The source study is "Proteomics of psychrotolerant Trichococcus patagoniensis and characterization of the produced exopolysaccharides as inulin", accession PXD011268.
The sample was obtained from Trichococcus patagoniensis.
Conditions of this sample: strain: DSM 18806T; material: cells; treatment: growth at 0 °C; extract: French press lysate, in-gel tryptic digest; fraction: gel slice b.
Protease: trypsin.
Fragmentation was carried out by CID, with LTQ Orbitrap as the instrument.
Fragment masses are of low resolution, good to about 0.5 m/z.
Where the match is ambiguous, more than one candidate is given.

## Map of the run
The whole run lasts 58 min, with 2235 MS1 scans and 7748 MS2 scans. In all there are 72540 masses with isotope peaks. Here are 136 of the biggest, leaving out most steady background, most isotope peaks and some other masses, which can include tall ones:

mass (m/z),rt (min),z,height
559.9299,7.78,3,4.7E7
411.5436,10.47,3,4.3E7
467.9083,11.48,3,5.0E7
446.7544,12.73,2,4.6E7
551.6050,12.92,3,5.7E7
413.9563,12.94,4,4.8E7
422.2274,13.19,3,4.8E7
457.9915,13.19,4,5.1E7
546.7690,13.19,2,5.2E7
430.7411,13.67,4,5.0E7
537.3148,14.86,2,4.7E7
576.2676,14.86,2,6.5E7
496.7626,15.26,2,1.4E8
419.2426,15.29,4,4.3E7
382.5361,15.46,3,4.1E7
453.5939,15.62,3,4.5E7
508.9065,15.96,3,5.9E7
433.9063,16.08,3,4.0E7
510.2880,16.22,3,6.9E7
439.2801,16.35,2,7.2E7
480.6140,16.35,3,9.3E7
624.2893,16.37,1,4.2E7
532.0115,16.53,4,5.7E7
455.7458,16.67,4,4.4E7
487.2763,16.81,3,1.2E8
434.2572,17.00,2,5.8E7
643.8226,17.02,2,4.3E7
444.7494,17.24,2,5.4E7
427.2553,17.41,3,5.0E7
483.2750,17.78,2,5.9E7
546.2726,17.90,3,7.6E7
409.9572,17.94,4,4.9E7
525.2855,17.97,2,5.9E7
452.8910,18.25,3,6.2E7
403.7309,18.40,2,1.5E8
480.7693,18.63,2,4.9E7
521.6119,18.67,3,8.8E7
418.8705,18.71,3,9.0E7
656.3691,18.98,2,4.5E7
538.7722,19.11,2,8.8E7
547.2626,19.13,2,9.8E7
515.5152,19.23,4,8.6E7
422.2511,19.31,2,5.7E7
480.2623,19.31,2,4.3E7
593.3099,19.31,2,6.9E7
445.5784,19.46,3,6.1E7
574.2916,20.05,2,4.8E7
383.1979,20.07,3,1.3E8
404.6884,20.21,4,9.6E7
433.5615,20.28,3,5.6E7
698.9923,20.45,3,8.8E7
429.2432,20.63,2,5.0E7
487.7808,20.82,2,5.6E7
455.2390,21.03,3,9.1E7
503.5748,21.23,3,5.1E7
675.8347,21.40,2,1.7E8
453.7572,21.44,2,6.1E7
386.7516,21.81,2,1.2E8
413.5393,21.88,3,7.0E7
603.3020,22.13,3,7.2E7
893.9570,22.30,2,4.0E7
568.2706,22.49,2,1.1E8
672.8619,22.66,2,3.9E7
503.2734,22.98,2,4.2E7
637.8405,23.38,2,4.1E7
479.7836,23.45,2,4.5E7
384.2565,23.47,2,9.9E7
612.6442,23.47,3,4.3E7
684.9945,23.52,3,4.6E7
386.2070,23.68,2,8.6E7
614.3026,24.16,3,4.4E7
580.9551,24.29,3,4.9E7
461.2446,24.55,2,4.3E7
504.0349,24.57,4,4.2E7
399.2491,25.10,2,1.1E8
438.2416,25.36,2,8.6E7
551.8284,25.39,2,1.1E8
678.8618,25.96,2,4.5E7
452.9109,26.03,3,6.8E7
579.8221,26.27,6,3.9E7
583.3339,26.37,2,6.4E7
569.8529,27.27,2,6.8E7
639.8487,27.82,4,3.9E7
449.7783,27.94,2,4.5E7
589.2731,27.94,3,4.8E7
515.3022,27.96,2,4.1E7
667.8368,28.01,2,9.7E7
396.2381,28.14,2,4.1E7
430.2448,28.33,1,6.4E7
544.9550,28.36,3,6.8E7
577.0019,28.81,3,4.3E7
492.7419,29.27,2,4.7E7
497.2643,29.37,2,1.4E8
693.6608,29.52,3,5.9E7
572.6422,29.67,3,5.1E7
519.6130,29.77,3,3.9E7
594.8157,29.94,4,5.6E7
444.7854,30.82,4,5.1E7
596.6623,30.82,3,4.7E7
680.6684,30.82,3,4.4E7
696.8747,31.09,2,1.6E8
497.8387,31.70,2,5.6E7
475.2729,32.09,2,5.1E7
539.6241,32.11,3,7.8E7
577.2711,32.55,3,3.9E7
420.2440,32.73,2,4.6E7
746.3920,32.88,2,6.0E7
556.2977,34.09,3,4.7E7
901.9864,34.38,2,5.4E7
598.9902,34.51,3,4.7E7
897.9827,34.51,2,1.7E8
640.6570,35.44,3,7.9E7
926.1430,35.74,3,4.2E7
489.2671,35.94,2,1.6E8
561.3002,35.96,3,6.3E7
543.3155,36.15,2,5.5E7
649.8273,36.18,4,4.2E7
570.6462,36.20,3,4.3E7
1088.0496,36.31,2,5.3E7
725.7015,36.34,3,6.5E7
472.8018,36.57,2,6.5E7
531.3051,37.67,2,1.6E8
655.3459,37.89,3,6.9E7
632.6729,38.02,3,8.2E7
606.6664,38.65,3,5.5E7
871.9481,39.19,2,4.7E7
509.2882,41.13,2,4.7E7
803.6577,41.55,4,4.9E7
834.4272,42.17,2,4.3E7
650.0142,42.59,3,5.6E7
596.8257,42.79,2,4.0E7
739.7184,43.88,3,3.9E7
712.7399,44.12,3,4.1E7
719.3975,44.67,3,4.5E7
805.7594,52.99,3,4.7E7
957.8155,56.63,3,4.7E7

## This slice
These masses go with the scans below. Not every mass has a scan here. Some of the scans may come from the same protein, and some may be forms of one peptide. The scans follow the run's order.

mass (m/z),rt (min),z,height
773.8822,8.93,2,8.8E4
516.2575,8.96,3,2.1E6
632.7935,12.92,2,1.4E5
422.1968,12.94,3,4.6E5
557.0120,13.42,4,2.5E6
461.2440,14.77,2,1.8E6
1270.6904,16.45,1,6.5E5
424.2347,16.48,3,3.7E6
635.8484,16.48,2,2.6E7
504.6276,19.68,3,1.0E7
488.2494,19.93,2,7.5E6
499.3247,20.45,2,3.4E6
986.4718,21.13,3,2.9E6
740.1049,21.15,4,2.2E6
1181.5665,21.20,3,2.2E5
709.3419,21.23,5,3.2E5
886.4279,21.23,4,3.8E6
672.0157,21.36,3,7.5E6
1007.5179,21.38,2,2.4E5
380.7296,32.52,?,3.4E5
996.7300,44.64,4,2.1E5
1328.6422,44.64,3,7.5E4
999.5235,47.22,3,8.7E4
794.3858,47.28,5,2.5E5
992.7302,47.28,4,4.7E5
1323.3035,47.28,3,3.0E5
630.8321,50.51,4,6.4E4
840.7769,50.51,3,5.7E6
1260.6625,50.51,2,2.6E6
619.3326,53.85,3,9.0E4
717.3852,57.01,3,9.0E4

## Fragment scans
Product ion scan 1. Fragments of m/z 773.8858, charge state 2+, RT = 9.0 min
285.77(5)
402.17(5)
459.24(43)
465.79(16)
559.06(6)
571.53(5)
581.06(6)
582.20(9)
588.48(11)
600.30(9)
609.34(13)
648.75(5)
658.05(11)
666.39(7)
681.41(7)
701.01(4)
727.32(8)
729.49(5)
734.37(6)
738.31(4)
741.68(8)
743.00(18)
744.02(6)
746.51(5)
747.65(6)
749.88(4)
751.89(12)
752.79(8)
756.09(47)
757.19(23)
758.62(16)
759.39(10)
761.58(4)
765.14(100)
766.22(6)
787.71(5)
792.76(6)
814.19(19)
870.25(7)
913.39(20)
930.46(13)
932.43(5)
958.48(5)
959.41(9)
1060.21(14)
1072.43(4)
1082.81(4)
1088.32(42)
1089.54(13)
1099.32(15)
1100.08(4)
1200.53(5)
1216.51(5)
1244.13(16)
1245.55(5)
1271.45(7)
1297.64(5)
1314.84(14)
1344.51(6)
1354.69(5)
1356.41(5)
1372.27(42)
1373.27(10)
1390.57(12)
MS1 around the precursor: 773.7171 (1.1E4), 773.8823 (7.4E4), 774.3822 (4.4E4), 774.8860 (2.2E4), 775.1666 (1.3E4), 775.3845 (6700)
Match: SQNTGEVSREGVQR (confident, 99%)
From: ATP-dependent protease ATPase subunit HslU (hslU, A0A2T5IKV0)
Assignments:
m/z 402.17: y3
m/z 459.24: y4
m/z 465.79: y8(2+)
m/z 588.48: y5
m/z 600.30: b6-17 or y11-18(2+)
m/z 609.34: y11(2+)
m/z 666.39: y12(2+)
m/z 727.32: y6-17
m/z 765.14: prec-18(2+)
m/z 814.19: y7-17
m/z 913.39: y8-17
m/z 930.46: y8
m/z 959.41: b9
m/z 1088.32: b10
m/z 1099.32: y10-17
m/z 1200.53: y11-17
m/z 1216.51: a12
m/z 1344.51: a13
m/z 1354.69: b13-18
m/z 1372.27: b13
m/z 1373.27: b13 iso1

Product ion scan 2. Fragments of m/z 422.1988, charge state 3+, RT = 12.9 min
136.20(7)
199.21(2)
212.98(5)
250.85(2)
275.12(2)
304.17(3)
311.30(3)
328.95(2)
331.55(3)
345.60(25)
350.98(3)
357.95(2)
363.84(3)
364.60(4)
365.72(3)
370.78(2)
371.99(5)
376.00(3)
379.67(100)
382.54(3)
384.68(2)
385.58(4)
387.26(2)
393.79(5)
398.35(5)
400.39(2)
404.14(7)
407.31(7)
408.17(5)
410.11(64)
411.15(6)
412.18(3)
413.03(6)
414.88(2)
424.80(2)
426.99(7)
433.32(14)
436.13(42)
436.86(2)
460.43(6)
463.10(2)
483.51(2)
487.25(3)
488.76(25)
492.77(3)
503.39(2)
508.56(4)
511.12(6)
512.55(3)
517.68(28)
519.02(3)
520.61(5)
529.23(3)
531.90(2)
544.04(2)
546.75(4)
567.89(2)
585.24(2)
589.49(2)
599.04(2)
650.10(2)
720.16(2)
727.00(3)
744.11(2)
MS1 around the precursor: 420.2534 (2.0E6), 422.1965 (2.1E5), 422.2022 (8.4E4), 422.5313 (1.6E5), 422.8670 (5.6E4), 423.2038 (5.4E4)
Match: ETYLHTSEER (confident, 99%)
From: PepS aminopeptidase (C8U37_11095, A0A2T5IK37)
Assignments:
m/z 136.20: imm. Y
m/z 304.17: y2
m/z 311.30: y5(2+)
m/z 345.60: y8(3+)
m/z 379.67: y6(2+) or y9(3+)
m/z 433.32: y3
m/z 436.13: y7(2+)
m/z 517.68: y8(2+)

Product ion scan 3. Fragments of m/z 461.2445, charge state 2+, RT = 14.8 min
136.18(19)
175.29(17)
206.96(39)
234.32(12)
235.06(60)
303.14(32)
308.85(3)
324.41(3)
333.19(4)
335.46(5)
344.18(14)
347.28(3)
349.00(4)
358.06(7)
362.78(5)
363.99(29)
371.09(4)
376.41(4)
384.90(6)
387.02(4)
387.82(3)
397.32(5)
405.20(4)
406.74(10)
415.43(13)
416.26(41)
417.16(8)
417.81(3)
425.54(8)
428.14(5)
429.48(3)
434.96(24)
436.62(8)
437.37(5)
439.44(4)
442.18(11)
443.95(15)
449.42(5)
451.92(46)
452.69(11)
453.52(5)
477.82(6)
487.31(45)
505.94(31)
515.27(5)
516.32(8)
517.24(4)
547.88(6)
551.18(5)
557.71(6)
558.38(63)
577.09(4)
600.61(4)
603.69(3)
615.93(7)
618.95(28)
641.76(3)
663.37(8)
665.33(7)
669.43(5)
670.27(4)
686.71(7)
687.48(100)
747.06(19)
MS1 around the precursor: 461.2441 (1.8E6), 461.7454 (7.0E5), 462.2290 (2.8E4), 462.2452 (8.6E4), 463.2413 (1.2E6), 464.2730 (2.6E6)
Match: AYEAALQR (confident, 99%)
From: ATP-dependent protease ATPase subunit HslU (hslU, A0A2T5IKV0)
Assignments:
m/z 136.18: imm. Y
m/z 175.29: y1
m/z 206.96: a2
m/z 235.06: b2
m/z 303.14: y2
m/z 344.18: y6(2+)
m/z 363.99: b3
m/z 416.26: y3
m/z 425.54: y7(2+)
m/z 434.96: b4
m/z 451.92: prec-18(2+)
m/z 487.31: y4
m/z 505.94: b5
m/z 558.38: y5
m/z 687.48: y6

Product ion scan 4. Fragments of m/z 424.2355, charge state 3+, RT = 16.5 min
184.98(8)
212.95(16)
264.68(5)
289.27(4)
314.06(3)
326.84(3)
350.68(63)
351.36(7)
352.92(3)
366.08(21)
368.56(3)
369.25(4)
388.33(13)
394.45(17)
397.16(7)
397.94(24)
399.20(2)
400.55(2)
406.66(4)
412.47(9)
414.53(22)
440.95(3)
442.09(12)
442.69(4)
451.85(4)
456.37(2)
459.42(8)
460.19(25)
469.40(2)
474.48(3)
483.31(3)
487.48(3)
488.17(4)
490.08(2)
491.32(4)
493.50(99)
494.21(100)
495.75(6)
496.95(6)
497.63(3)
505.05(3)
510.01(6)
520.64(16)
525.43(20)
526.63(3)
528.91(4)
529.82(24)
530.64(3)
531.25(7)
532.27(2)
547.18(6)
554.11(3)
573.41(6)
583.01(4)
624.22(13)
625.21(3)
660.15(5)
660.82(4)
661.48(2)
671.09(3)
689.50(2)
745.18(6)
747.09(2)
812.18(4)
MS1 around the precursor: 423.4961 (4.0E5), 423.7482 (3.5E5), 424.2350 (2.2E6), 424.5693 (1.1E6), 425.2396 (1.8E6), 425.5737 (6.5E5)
Match: VIGVGGAGSNAVNR (confident, 99%)
From: Cell division protein FtsZ (ftsZ, A0A2T5IR51)
Assignments:
m/z 289.27: y2
m/z 369.25: b4
m/z 388.33: y3
m/z 397.94: b10-18(2+)
m/z 414.53: y9-18(2+)
m/z 459.42: y4
m/z 529.82: y12(2+)
m/z 573.41: y5

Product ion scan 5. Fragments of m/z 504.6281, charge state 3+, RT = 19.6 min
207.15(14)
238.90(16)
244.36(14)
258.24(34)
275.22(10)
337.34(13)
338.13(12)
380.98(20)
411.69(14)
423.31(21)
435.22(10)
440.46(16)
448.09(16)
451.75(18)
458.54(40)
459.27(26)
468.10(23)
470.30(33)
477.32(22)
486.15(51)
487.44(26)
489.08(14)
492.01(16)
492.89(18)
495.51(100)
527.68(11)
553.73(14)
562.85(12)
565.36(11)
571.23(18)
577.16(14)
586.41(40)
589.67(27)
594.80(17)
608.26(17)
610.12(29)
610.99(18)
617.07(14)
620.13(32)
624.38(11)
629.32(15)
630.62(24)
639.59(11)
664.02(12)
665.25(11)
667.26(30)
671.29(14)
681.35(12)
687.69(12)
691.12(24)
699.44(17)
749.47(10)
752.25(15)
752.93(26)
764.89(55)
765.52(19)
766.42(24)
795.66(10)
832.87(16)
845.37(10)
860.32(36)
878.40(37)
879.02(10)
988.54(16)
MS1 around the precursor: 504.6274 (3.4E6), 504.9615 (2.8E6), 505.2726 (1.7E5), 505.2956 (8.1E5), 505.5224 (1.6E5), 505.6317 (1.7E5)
Match: IKVIGVGGAGSNAVNR (probable, 95%)
From: Cell division protein FtsZ (ftsZ, A0A2T5IR51)
Assignments:
m/z 423.31: y9(2+)
m/z 451.75: y10(2+)
m/z 459.27: y4
m/z 470.30: b11(2+)
m/z 562.85: b13(2+)
m/z 586.41: y13(2+)
m/z 667.26: b7
m/z 845.37: y9

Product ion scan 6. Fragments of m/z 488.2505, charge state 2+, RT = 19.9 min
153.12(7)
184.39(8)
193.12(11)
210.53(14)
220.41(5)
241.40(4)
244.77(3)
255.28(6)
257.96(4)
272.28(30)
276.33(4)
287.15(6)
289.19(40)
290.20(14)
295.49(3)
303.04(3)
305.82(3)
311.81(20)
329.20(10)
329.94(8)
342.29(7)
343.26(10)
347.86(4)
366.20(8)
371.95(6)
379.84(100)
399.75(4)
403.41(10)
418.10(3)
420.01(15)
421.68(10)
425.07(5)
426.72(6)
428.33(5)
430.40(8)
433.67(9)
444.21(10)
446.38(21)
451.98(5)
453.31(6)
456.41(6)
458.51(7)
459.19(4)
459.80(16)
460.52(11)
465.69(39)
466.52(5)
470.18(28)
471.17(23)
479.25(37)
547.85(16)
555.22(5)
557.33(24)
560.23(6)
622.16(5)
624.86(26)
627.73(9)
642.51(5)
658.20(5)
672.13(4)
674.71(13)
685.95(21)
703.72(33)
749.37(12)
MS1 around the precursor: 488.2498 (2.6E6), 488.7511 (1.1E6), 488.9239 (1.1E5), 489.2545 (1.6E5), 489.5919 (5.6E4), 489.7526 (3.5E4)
Match: unknown

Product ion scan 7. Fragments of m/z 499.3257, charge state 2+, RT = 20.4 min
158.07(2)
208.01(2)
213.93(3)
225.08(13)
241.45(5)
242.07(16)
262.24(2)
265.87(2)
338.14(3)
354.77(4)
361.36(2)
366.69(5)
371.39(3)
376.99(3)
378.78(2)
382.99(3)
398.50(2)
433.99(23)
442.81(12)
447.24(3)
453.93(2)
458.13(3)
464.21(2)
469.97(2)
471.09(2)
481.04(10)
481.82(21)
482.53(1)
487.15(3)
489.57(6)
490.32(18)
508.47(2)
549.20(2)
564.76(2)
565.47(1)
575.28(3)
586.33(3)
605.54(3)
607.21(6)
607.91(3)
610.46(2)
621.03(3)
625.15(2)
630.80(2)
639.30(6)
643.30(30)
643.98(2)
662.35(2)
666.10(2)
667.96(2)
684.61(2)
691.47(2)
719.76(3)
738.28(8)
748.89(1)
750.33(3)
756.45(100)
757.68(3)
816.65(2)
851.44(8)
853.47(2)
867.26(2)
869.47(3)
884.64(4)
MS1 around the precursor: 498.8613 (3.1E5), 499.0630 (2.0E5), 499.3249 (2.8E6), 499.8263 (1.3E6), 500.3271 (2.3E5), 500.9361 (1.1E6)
Match: IQLGPKLTK (confident, 99%)
From: Cell division protein FtsZ (ftsZ, A0A2T5IR51)
Assignments:
m/z 225.08: b2-17
m/z 242.07: b2
m/z 338.14: b3-17
m/z 378.78: y7(2+)
m/z 433.99: y8-18(2+)
m/z 442.81: y8(2+)
m/z 490.32: prec-18(2+)
m/z 586.33: y5
m/z 643.30: y6
m/z 750.33: b7
m/z 756.45: y7
m/z 851.44: b8
m/z 884.64: y8

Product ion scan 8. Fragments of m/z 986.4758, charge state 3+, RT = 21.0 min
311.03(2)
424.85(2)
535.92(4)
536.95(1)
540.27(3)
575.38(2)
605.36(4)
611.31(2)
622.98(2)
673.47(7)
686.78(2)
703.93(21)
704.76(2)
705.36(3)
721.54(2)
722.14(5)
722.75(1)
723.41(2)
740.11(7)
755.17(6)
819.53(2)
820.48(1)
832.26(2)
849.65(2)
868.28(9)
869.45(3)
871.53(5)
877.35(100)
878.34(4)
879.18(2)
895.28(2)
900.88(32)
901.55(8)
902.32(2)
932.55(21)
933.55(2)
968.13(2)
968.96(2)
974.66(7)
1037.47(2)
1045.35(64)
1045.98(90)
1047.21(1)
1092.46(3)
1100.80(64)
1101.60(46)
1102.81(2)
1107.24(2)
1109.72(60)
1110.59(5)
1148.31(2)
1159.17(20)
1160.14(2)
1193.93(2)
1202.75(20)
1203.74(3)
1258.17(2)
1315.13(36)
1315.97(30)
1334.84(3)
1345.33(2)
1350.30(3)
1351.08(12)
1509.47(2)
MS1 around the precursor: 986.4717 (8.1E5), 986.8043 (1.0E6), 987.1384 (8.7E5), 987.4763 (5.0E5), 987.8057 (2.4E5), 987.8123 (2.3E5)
Match: EQAPQSVQPEPEEYPVKQTENNYPR (confident, 99%)
From: Cell division protein FtsZ (ftsZ, A0A2T5IR51)
Assignments:
m/z 673.47: y11(2+)
m/z 755.17: y12(2+)
m/z 819.53: y13(2+)
m/z 868.28: b8
m/z 869.45: b8 iso1
m/z 877.35: y22(3+)
m/z 900.88: y23(3+)
m/z 932.55: y15(2+)
m/z 968.96: b17(2+)
m/z 1045.98: y17(2+)
m/z 1100.80: y18-18(2+)
m/z 1109.72: y18(2+)
m/z 1159.17: y19(2+)
m/z 1202.75: y20(2+)
m/z 1315.13: y22(2+)
m/z 1351.08: y23(2+)

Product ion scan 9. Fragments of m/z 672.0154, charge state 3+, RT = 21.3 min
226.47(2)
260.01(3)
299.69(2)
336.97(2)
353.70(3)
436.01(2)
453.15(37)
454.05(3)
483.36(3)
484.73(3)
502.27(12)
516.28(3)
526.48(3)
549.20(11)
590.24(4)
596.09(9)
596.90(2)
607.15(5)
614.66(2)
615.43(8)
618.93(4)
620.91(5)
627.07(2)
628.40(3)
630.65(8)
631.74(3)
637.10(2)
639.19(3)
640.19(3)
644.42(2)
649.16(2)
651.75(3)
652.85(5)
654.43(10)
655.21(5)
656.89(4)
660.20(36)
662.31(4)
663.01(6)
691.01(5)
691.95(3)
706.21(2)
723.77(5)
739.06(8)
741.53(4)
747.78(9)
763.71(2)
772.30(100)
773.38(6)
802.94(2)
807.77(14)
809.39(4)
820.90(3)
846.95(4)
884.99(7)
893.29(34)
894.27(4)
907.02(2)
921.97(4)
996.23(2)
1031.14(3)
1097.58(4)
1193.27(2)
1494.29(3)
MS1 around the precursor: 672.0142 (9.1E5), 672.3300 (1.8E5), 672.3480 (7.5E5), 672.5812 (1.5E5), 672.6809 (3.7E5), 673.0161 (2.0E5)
Match: EVGNAPVSYPEKQLPTER (confident, 99%)
From: Cell division protein FtsZ (ftsZ, A0A2T5IR51)
Assignments:
m/z 453.15: b5-18
m/z 454.05: b5-18 iso1
m/z 502.27: y4
m/z 549.20: y9(2+)
m/z 596.09: y16(3+)
m/z 615.43: y5
m/z 630.65: y10(2+)
m/z 747.78: b14-18(2+)
m/z 772.30: y13(2+)
m/z 807.77: y14(2+)
m/z 893.29: y16(2+)
m/z 1097.58: y9

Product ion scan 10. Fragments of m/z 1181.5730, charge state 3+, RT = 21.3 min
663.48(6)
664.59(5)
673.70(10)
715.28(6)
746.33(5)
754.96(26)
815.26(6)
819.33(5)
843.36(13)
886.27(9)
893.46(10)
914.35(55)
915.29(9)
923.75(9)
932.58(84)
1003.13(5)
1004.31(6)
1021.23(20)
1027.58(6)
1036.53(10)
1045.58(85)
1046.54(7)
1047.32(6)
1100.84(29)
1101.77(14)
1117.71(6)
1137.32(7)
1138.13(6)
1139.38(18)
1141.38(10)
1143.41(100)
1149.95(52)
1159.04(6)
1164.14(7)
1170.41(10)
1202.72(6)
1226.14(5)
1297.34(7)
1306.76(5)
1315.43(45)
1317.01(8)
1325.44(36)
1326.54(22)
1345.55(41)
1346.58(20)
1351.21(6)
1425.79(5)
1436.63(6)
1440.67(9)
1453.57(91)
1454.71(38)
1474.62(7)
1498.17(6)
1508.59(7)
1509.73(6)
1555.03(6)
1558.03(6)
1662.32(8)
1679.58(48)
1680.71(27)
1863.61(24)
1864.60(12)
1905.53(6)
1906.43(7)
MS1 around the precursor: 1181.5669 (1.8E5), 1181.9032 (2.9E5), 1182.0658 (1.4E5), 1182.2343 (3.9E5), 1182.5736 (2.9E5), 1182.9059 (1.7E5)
Against scan 8, the neutral mass is about 585.29 Da heavier. The peaks in common include scan 8's y11(2+), y12(2+), y13(2+), y15(2+), y17(2+), y19(2+), y20(2+) and y22(2+). Moved by the same mass: that scan's b8 to 1453.57 (b13 here).
Match: DTNVREQAPQSVQPEPEEYPVKQTENNYPR (confident, 99%)
From: Cell division protein FtsZ (ftsZ, A0A2T5IR51)
Assignments:
m/z 673.70: y11(2+)
m/z 715.28: b6
m/z 754.96: y12(2+)
m/z 815.26: a7
m/z 819.33: y13(2+)
m/z 843.36: b7
m/z 886.27: a8
m/z 893.46: y7
m/z 914.35: b8
m/z 915.29: b8 iso1
m/z 923.75: y15-18(2+) or y15-17(2+)
m/z 932.58: y15(2+)
m/z 1004.31: y8-17
m/z 1021.23: y8
m/z 1036.53: y17-18(2+)
m/z 1045.58: y17(2+)
m/z 1100.84: y18-17(2+) or y18-18(2+)
m/z 1139.38: b10
m/z 1143.41: y29(3+)
m/z 1149.95: y19-18(2+)
m/z 1159.04: y19(2+)
m/z 1202.72: y20(2+)
m/z 1315.43: y22(2+)
m/z 1325.44: b12 or b23(2+)
m/z 1345.55: y11
m/z 1346.58: y11 iso1
m/z 1436.63: b13-17
m/z 1440.67: b25(2+)
m/z 1453.57: b13
m/z 1454.71: b13 iso1
m/z 1508.59: y12
m/z 1509.73: y12 iso1
m/z 1679.58: b15
m/z 1680.71: b15 iso1
m/z 1863.61: y15
m/z 1864.60: y15 iso1

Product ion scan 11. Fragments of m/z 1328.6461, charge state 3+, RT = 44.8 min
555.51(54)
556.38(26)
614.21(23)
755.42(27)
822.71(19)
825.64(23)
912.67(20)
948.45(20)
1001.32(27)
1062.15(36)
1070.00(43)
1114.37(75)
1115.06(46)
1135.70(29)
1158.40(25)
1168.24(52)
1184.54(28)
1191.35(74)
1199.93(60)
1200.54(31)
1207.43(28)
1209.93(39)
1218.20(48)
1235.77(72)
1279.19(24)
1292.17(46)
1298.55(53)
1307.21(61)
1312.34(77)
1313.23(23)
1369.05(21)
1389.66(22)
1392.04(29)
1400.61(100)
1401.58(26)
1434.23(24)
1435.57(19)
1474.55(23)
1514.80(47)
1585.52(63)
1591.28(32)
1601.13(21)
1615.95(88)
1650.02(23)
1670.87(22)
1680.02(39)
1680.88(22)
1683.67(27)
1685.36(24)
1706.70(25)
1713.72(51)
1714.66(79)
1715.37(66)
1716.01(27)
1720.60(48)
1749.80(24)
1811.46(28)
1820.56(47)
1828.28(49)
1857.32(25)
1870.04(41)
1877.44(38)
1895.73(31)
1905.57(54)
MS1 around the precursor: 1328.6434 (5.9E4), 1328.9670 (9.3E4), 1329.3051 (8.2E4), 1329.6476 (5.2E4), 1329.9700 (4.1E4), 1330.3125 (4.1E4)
Match: KAAEESEQQISEALAGADM[+15.9949]IFVTC[+57.0215]GM[+15.9949]GGGTGTGAAPIVAR (confident, 99%)
From: Cell division protein FtsZ (ftsZ, A0A2T5IR51)
Assignments:
m/z 555.51: y5
m/z 556.38: y5 iso1
m/z 825.64: y18(2+)
m/z 912.67: y10
m/z 948.45: y20(2+)
m/z 1001.32: b9
m/z 1114.37: b10
m/z 1135.70: y23(2+)
m/z 1168.24: b22(2+)
m/z 1184.54: y14
m/z 1199.93: y25(2+)
m/z 1235.77: y26(2+)
m/z 1292.17: y27(2+)
m/z 1298.55: b24(2+)
m/z 1400.61: b26(2+)
m/z 1435.57: y30(2+)
m/z 1514.80: b14
m/z 1585.52: b15
m/z 1615.95: b32(2+)
m/z 1670.87: b34-18(2+)
m/z 1680.02: b34(2+)
m/z 1706.70: b35-17(2+) or b35-18(2+)
m/z 1713.72: b17
m/z 1715.37: b35(2+)
m/z 1811.46: b37-18(2+)
m/z 1820.56: b37(2+)
m/z 1857.32: y37(2+)
m/z 1870.04: b38(2+)
m/z 1895.73: y20
m/z 1905.57: b39(2+)

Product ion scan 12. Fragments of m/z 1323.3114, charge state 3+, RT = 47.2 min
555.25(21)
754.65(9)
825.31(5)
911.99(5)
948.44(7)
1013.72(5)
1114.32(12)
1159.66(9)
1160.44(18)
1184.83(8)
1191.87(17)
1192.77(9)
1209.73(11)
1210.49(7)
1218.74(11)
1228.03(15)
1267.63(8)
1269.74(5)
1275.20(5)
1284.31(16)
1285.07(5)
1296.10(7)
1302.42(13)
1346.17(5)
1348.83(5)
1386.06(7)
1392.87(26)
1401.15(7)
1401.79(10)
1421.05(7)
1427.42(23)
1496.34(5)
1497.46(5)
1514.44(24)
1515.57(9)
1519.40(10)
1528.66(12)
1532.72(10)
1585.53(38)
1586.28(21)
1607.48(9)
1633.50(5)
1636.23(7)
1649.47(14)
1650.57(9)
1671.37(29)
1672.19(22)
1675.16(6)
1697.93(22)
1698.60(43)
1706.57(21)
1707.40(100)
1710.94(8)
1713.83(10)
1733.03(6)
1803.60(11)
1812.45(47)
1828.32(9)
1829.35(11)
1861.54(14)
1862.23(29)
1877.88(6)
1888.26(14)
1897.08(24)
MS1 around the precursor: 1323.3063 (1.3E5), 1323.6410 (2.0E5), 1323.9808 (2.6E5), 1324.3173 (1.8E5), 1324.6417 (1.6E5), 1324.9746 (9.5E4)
Relative to scan 11, the neutral mass is about 16.00 Da lighter. Recurring here: that scan's b10, b14, b15, b17, y5, y18(2+) and y20(2+). Shifted by that mass, divided by the ion's charge: that scan's b22(2+) to 1160.44, b26(2+) to 1392.87, b32(2+) to 1607.48, b35(2+) to 1707.40, b37(2+) to 1812.45.
Match: KAAEESEQQISEALAGADMIFVTC[+57.0215]GM[+15.9949]GGGTGTGAAPIVAR (probable, 90%); or KAAEESEQQISEALAGADM[+15.9949]IFVTC[+57.0215]GMGGGTGTGAAPIVAR (unlikely, 10%)
Localization is not certain.
From: Cell division protein FtsZ (ftsZ, A0A2T5IR51)
Assignments (best match):
m/z 555.25: y5
m/z 825.31: y18(2+)
m/z 948.44: y20(2+)
m/z 1114.32: b10
m/z 1160.44: b22(2+)
m/z 1191.87: y25(2+)
m/z 1228.03: y26(2+)
m/z 1284.31: y27(2+)
m/z 1302.42: a12
m/z 1392.87: b26(2+)
m/z 1421.05: b27(2+)
m/z 1427.42: y30(2+)
m/z 1497.46: b14-17
m/z 1514.44: b14
m/z 1515.57: b14 iso1
m/z 1519.40: b30-18(2+)
m/z 1528.66: b30(2+)
m/z 1585.53: b15
m/z 1607.48: b32(2+)
m/z 1636.23: b33(2+)
m/z 1649.47: y18
m/z 1650.57: y18 iso1
m/z 1671.37: b34(2+)
m/z 1698.60: b35-18(2+) or b35-17(2+)
m/z 1707.40: b35(2+)
m/z 1713.83: b17
m/z 1803.60: b37-17(2+) or b37-18(2+)
m/z 1812.45: b37(2+)
m/z 1862.23: b38(2+)
m/z 1888.26: b39-18(2+)
m/z 1897.08: b39(2+)

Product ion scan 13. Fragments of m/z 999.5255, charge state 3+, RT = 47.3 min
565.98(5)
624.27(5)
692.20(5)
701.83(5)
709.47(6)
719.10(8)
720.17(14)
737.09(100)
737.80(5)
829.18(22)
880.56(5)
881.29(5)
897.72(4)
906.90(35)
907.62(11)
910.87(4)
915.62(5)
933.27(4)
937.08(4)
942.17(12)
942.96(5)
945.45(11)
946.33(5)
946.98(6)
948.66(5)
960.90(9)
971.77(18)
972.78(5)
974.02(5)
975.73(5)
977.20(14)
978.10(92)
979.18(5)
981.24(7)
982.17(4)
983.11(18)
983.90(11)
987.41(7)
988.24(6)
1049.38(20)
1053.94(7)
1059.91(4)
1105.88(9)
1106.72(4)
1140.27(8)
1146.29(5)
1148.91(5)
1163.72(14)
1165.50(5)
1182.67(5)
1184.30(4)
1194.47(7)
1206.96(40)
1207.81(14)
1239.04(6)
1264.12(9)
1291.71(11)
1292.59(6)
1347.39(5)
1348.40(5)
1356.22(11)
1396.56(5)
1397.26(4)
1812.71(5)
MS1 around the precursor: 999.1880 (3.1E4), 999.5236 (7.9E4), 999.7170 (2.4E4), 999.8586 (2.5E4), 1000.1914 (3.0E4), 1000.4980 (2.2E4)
Match: QGVQGISDLITAPGYVNLDFADVKTVM[+15.9949]K with an M+1 precursor (probable, 85%)
From: Cell division protein FtsZ (ftsZ, A0A2T5IR51)
Assignments:
m/z 880.56: b9-18
m/z 906.90: y16(2+)
m/z 907.62: y8
m/z 971.77: b19(2+)
m/z 1049.38: y19(2+)
m/z 1105.88: y20(2+)
m/z 1163.72: y21(2+)
m/z 1206.96: y22(2+)
m/z 1264.12: y23(2+)
m/z 1356.22: y25(2+)

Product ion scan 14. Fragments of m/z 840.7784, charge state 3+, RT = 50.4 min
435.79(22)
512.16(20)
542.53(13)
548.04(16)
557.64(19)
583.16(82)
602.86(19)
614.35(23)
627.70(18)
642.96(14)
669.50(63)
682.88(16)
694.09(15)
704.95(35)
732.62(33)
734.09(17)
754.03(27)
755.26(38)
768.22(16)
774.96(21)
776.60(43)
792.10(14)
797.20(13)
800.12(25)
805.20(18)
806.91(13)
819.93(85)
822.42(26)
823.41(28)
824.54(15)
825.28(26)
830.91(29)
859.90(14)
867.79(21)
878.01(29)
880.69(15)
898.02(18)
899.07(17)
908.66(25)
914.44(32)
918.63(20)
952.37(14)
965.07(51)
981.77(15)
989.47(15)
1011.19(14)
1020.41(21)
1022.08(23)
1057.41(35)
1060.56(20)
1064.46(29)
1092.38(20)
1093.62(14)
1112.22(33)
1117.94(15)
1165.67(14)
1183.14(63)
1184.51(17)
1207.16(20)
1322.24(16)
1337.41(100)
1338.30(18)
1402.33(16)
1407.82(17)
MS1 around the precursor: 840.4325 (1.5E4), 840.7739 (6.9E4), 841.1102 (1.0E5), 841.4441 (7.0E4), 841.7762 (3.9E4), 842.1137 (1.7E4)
Match: QGVQGISDLITAPGYVNLDFADVK (probable, 90%)
From: Cell division protein FtsZ (ftsZ, A0A2T5IR51)
Assignments:
m/z 583.16: b6 or b12-18(2+)
m/z 669.50: y12(2+) or b14(2+)
m/z 694.09: y6
m/z 704.95: y13(2+)
m/z 755.26: y14(2+)
m/z 800.12: b16(2+)
m/z 898.02: b9
m/z 914.44: b18(2+)
m/z 1011.19: b10
m/z 1020.41: y9
m/z 1112.22: b11
m/z 1183.14: y10
m/z 1337.41: y12 or b14

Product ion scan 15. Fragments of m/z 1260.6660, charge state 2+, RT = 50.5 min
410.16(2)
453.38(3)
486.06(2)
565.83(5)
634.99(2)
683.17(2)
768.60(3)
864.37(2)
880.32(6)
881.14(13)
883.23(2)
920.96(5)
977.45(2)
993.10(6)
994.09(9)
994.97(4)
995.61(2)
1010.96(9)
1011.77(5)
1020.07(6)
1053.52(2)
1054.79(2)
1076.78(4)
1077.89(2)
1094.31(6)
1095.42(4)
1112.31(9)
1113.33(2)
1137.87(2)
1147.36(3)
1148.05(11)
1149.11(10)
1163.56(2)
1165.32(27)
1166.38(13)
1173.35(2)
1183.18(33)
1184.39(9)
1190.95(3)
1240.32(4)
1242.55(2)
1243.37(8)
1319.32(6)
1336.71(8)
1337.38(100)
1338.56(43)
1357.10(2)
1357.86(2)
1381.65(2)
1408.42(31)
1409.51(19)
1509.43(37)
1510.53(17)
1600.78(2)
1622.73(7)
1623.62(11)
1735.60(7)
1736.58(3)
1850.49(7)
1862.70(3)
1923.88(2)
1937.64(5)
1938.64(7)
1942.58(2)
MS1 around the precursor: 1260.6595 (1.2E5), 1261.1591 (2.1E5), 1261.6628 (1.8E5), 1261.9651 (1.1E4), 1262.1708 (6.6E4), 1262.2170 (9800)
Match: QGVQGISDLITAPGYVNLDFADVK (probable, 90%)
From: Cell division protein FtsZ (ftsZ, A0A2T5IR51)
Assignments:
m/z 881.14: b9-17
m/z 993.10: b10-18
m/z 994.09: b10-17
m/z 994.97: b10-17 iso1
m/z 1094.31: b11-18
m/z 1112.31: b11
m/z 1113.33: b11 iso1
m/z 1165.32: b12-18 or y10-18
m/z 1183.18: y10
m/z 1240.32: y11
m/z 1337.38: y12
m/z 1338.56: y12 iso1
m/z 1408.42: y13
m/z 1409.51: y13 iso1
m/z 1509.43: y14
m/z 1510.53: y14 iso1
m/z 1735.60: y16
m/z 1736.58: y16 iso1
m/z 1937.64: y18

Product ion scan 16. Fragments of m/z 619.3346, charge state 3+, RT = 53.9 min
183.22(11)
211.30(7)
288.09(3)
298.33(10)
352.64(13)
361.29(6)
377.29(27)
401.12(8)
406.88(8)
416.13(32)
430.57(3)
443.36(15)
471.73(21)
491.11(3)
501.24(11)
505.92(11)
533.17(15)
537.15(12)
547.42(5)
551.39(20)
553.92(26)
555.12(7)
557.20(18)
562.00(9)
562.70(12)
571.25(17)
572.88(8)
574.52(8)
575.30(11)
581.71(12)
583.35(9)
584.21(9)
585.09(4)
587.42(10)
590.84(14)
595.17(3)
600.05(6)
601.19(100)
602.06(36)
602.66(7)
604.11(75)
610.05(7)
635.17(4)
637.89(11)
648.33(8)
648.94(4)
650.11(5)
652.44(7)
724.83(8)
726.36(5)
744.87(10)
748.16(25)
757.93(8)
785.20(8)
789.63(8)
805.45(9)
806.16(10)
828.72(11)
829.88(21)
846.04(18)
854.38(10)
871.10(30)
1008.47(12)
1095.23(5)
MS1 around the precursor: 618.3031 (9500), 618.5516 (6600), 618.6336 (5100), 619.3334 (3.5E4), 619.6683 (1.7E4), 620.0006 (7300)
Match: unassigned

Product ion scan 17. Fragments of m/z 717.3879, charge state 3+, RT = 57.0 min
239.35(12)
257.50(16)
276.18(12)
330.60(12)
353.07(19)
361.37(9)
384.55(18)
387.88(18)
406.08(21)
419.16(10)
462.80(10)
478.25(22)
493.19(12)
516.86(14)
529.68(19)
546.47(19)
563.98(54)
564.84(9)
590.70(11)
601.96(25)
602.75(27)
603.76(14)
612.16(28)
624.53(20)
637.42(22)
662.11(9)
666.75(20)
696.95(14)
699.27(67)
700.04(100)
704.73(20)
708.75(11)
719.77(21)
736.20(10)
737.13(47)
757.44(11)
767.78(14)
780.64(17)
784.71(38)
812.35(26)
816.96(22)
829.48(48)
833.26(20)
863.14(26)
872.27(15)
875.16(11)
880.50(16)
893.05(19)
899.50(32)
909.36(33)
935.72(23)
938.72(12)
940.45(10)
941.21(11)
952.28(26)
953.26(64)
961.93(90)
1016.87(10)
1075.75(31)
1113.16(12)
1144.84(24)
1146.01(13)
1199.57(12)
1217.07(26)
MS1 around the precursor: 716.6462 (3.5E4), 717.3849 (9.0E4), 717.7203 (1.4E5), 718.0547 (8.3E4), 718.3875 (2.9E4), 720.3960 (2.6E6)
Match: NIYAQLIDDVAGVTLASASTK (probable, 90%)
From: Large ribosomal subunit protein uL18 (rplR, A0A2T5IP88)
Assignments:
m/z 493.19: y5
m/z 546.47: y6-18
m/z 637.42: b12(2+)
m/z 829.48: b16(2+)
m/z 880.50: y18(2+)
m/z 899.50: b18-18(2+)
m/z 952.28: b19(2+)
m/z 953.26: y19-18(2+)
m/z 961.93: y19(2+)

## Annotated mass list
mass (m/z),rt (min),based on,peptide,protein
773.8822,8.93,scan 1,SQNTGEVSREGVQR,hslU
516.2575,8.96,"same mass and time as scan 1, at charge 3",SQNTGEVSREGVQR,hslU
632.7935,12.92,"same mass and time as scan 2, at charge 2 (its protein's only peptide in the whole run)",ETYLHTSEER,PepS aminopeptidase (A0A2T5IK37) (rests on one peptide)
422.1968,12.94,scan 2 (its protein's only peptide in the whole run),ETYLHTSEER,PepS aminopeptidase (A0A2T5IK37) (rests on one peptide)
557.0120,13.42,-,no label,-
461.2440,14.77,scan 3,AYEAALQR,hslU
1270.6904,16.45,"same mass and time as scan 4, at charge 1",VIGVGGAGSNAVNR,ftsZ
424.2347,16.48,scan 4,VIGVGGAGSNAVNR,ftsZ
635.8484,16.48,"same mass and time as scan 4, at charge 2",VIGVGGAGSNAVNR,ftsZ
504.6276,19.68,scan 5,IKVIGVGGAGSNAVNR,ftsZ
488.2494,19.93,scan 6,no label,-
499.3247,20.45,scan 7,IQLGPKLTK,ftsZ
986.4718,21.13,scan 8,EQAPQSVQPEPEEYPVKQTENNYPR,ftsZ
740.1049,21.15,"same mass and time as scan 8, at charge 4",EQAPQSVQPEPEEYPVKQTENNYPR,ftsZ
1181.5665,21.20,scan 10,DTNVREQAPQSVQPEPEEYPVKQTENNYPR,ftsZ
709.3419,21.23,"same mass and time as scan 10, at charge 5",DTNVREQAPQSVQPEPEEYPVKQTENNYPR,ftsZ
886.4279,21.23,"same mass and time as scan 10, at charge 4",DTNVREQAPQSVQPEPEEYPVKQTENNYPR,ftsZ
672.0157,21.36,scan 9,EVGNAPVSYPEKQLPTER,ftsZ
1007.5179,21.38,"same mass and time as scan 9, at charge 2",EVGNAPVSYPEKQLPTER,ftsZ
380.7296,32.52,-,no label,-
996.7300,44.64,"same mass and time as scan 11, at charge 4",KAAEESEQQISEALAGADM[+15.9949]IFVTC[+57.0215]GM[+15.9949]GGGTGTGAAPIVAR,ftsZ
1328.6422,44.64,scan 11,KAAEESEQQISEALAGADM[+15.9949]IFVTC[+57.0215]GM[+15.9949]GGGTGTGAAPIVAR,ftsZ
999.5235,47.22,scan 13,QGVQGISDLITAPGYVNLDFADVKTVM[+15.9949]K with an M+1 precursor,ftsZ
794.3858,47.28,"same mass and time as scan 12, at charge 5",KAAEESEQQISEALAGADMIFVTC[+57.0215]GM[+15.9949]GGGTGTGAAPIVAR (site uncertain),ftsZ
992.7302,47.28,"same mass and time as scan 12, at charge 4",KAAEESEQQISEALAGADMIFVTC[+57.0215]GM[+15.9949]GGGTGTGAAPIVAR (site uncertain),ftsZ
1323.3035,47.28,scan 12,KAAEESEQQISEALAGADMIFVTC[+57.0215]GM[+15.9949]GGGTGTGAAPIVAR (site uncertain),ftsZ
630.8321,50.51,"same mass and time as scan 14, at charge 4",QGVQGISDLITAPGYVNLDFADVK,ftsZ
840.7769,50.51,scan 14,QGVQGISDLITAPGYVNLDFADVK,ftsZ
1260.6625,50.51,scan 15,QGVQGISDLITAPGYVNLDFADVK,ftsZ
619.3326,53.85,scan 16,no label,-
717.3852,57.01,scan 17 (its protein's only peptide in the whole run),NIYAQLIDDVAGVTLASASTK,rplR (rests on one peptide)

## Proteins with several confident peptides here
- Scans 1 and 3: 2 peptides of ATP-dependent protease ATPase subunit HslU (hslU, A0A2T5IKV0). These scans cover residues 126-133 and 292-305 of its 469 residues.
- Scans 4, 5, 7, 8, 9, 10, 11, 12, 13, 14 and 15: 9 peptides of Cell division protein FtsZ (ftsZ, A0A2T5IR51). These scans cover residues 15-30, 60-68, 81-120, 193-220, 339-356 and 374-403 of its 429 residues.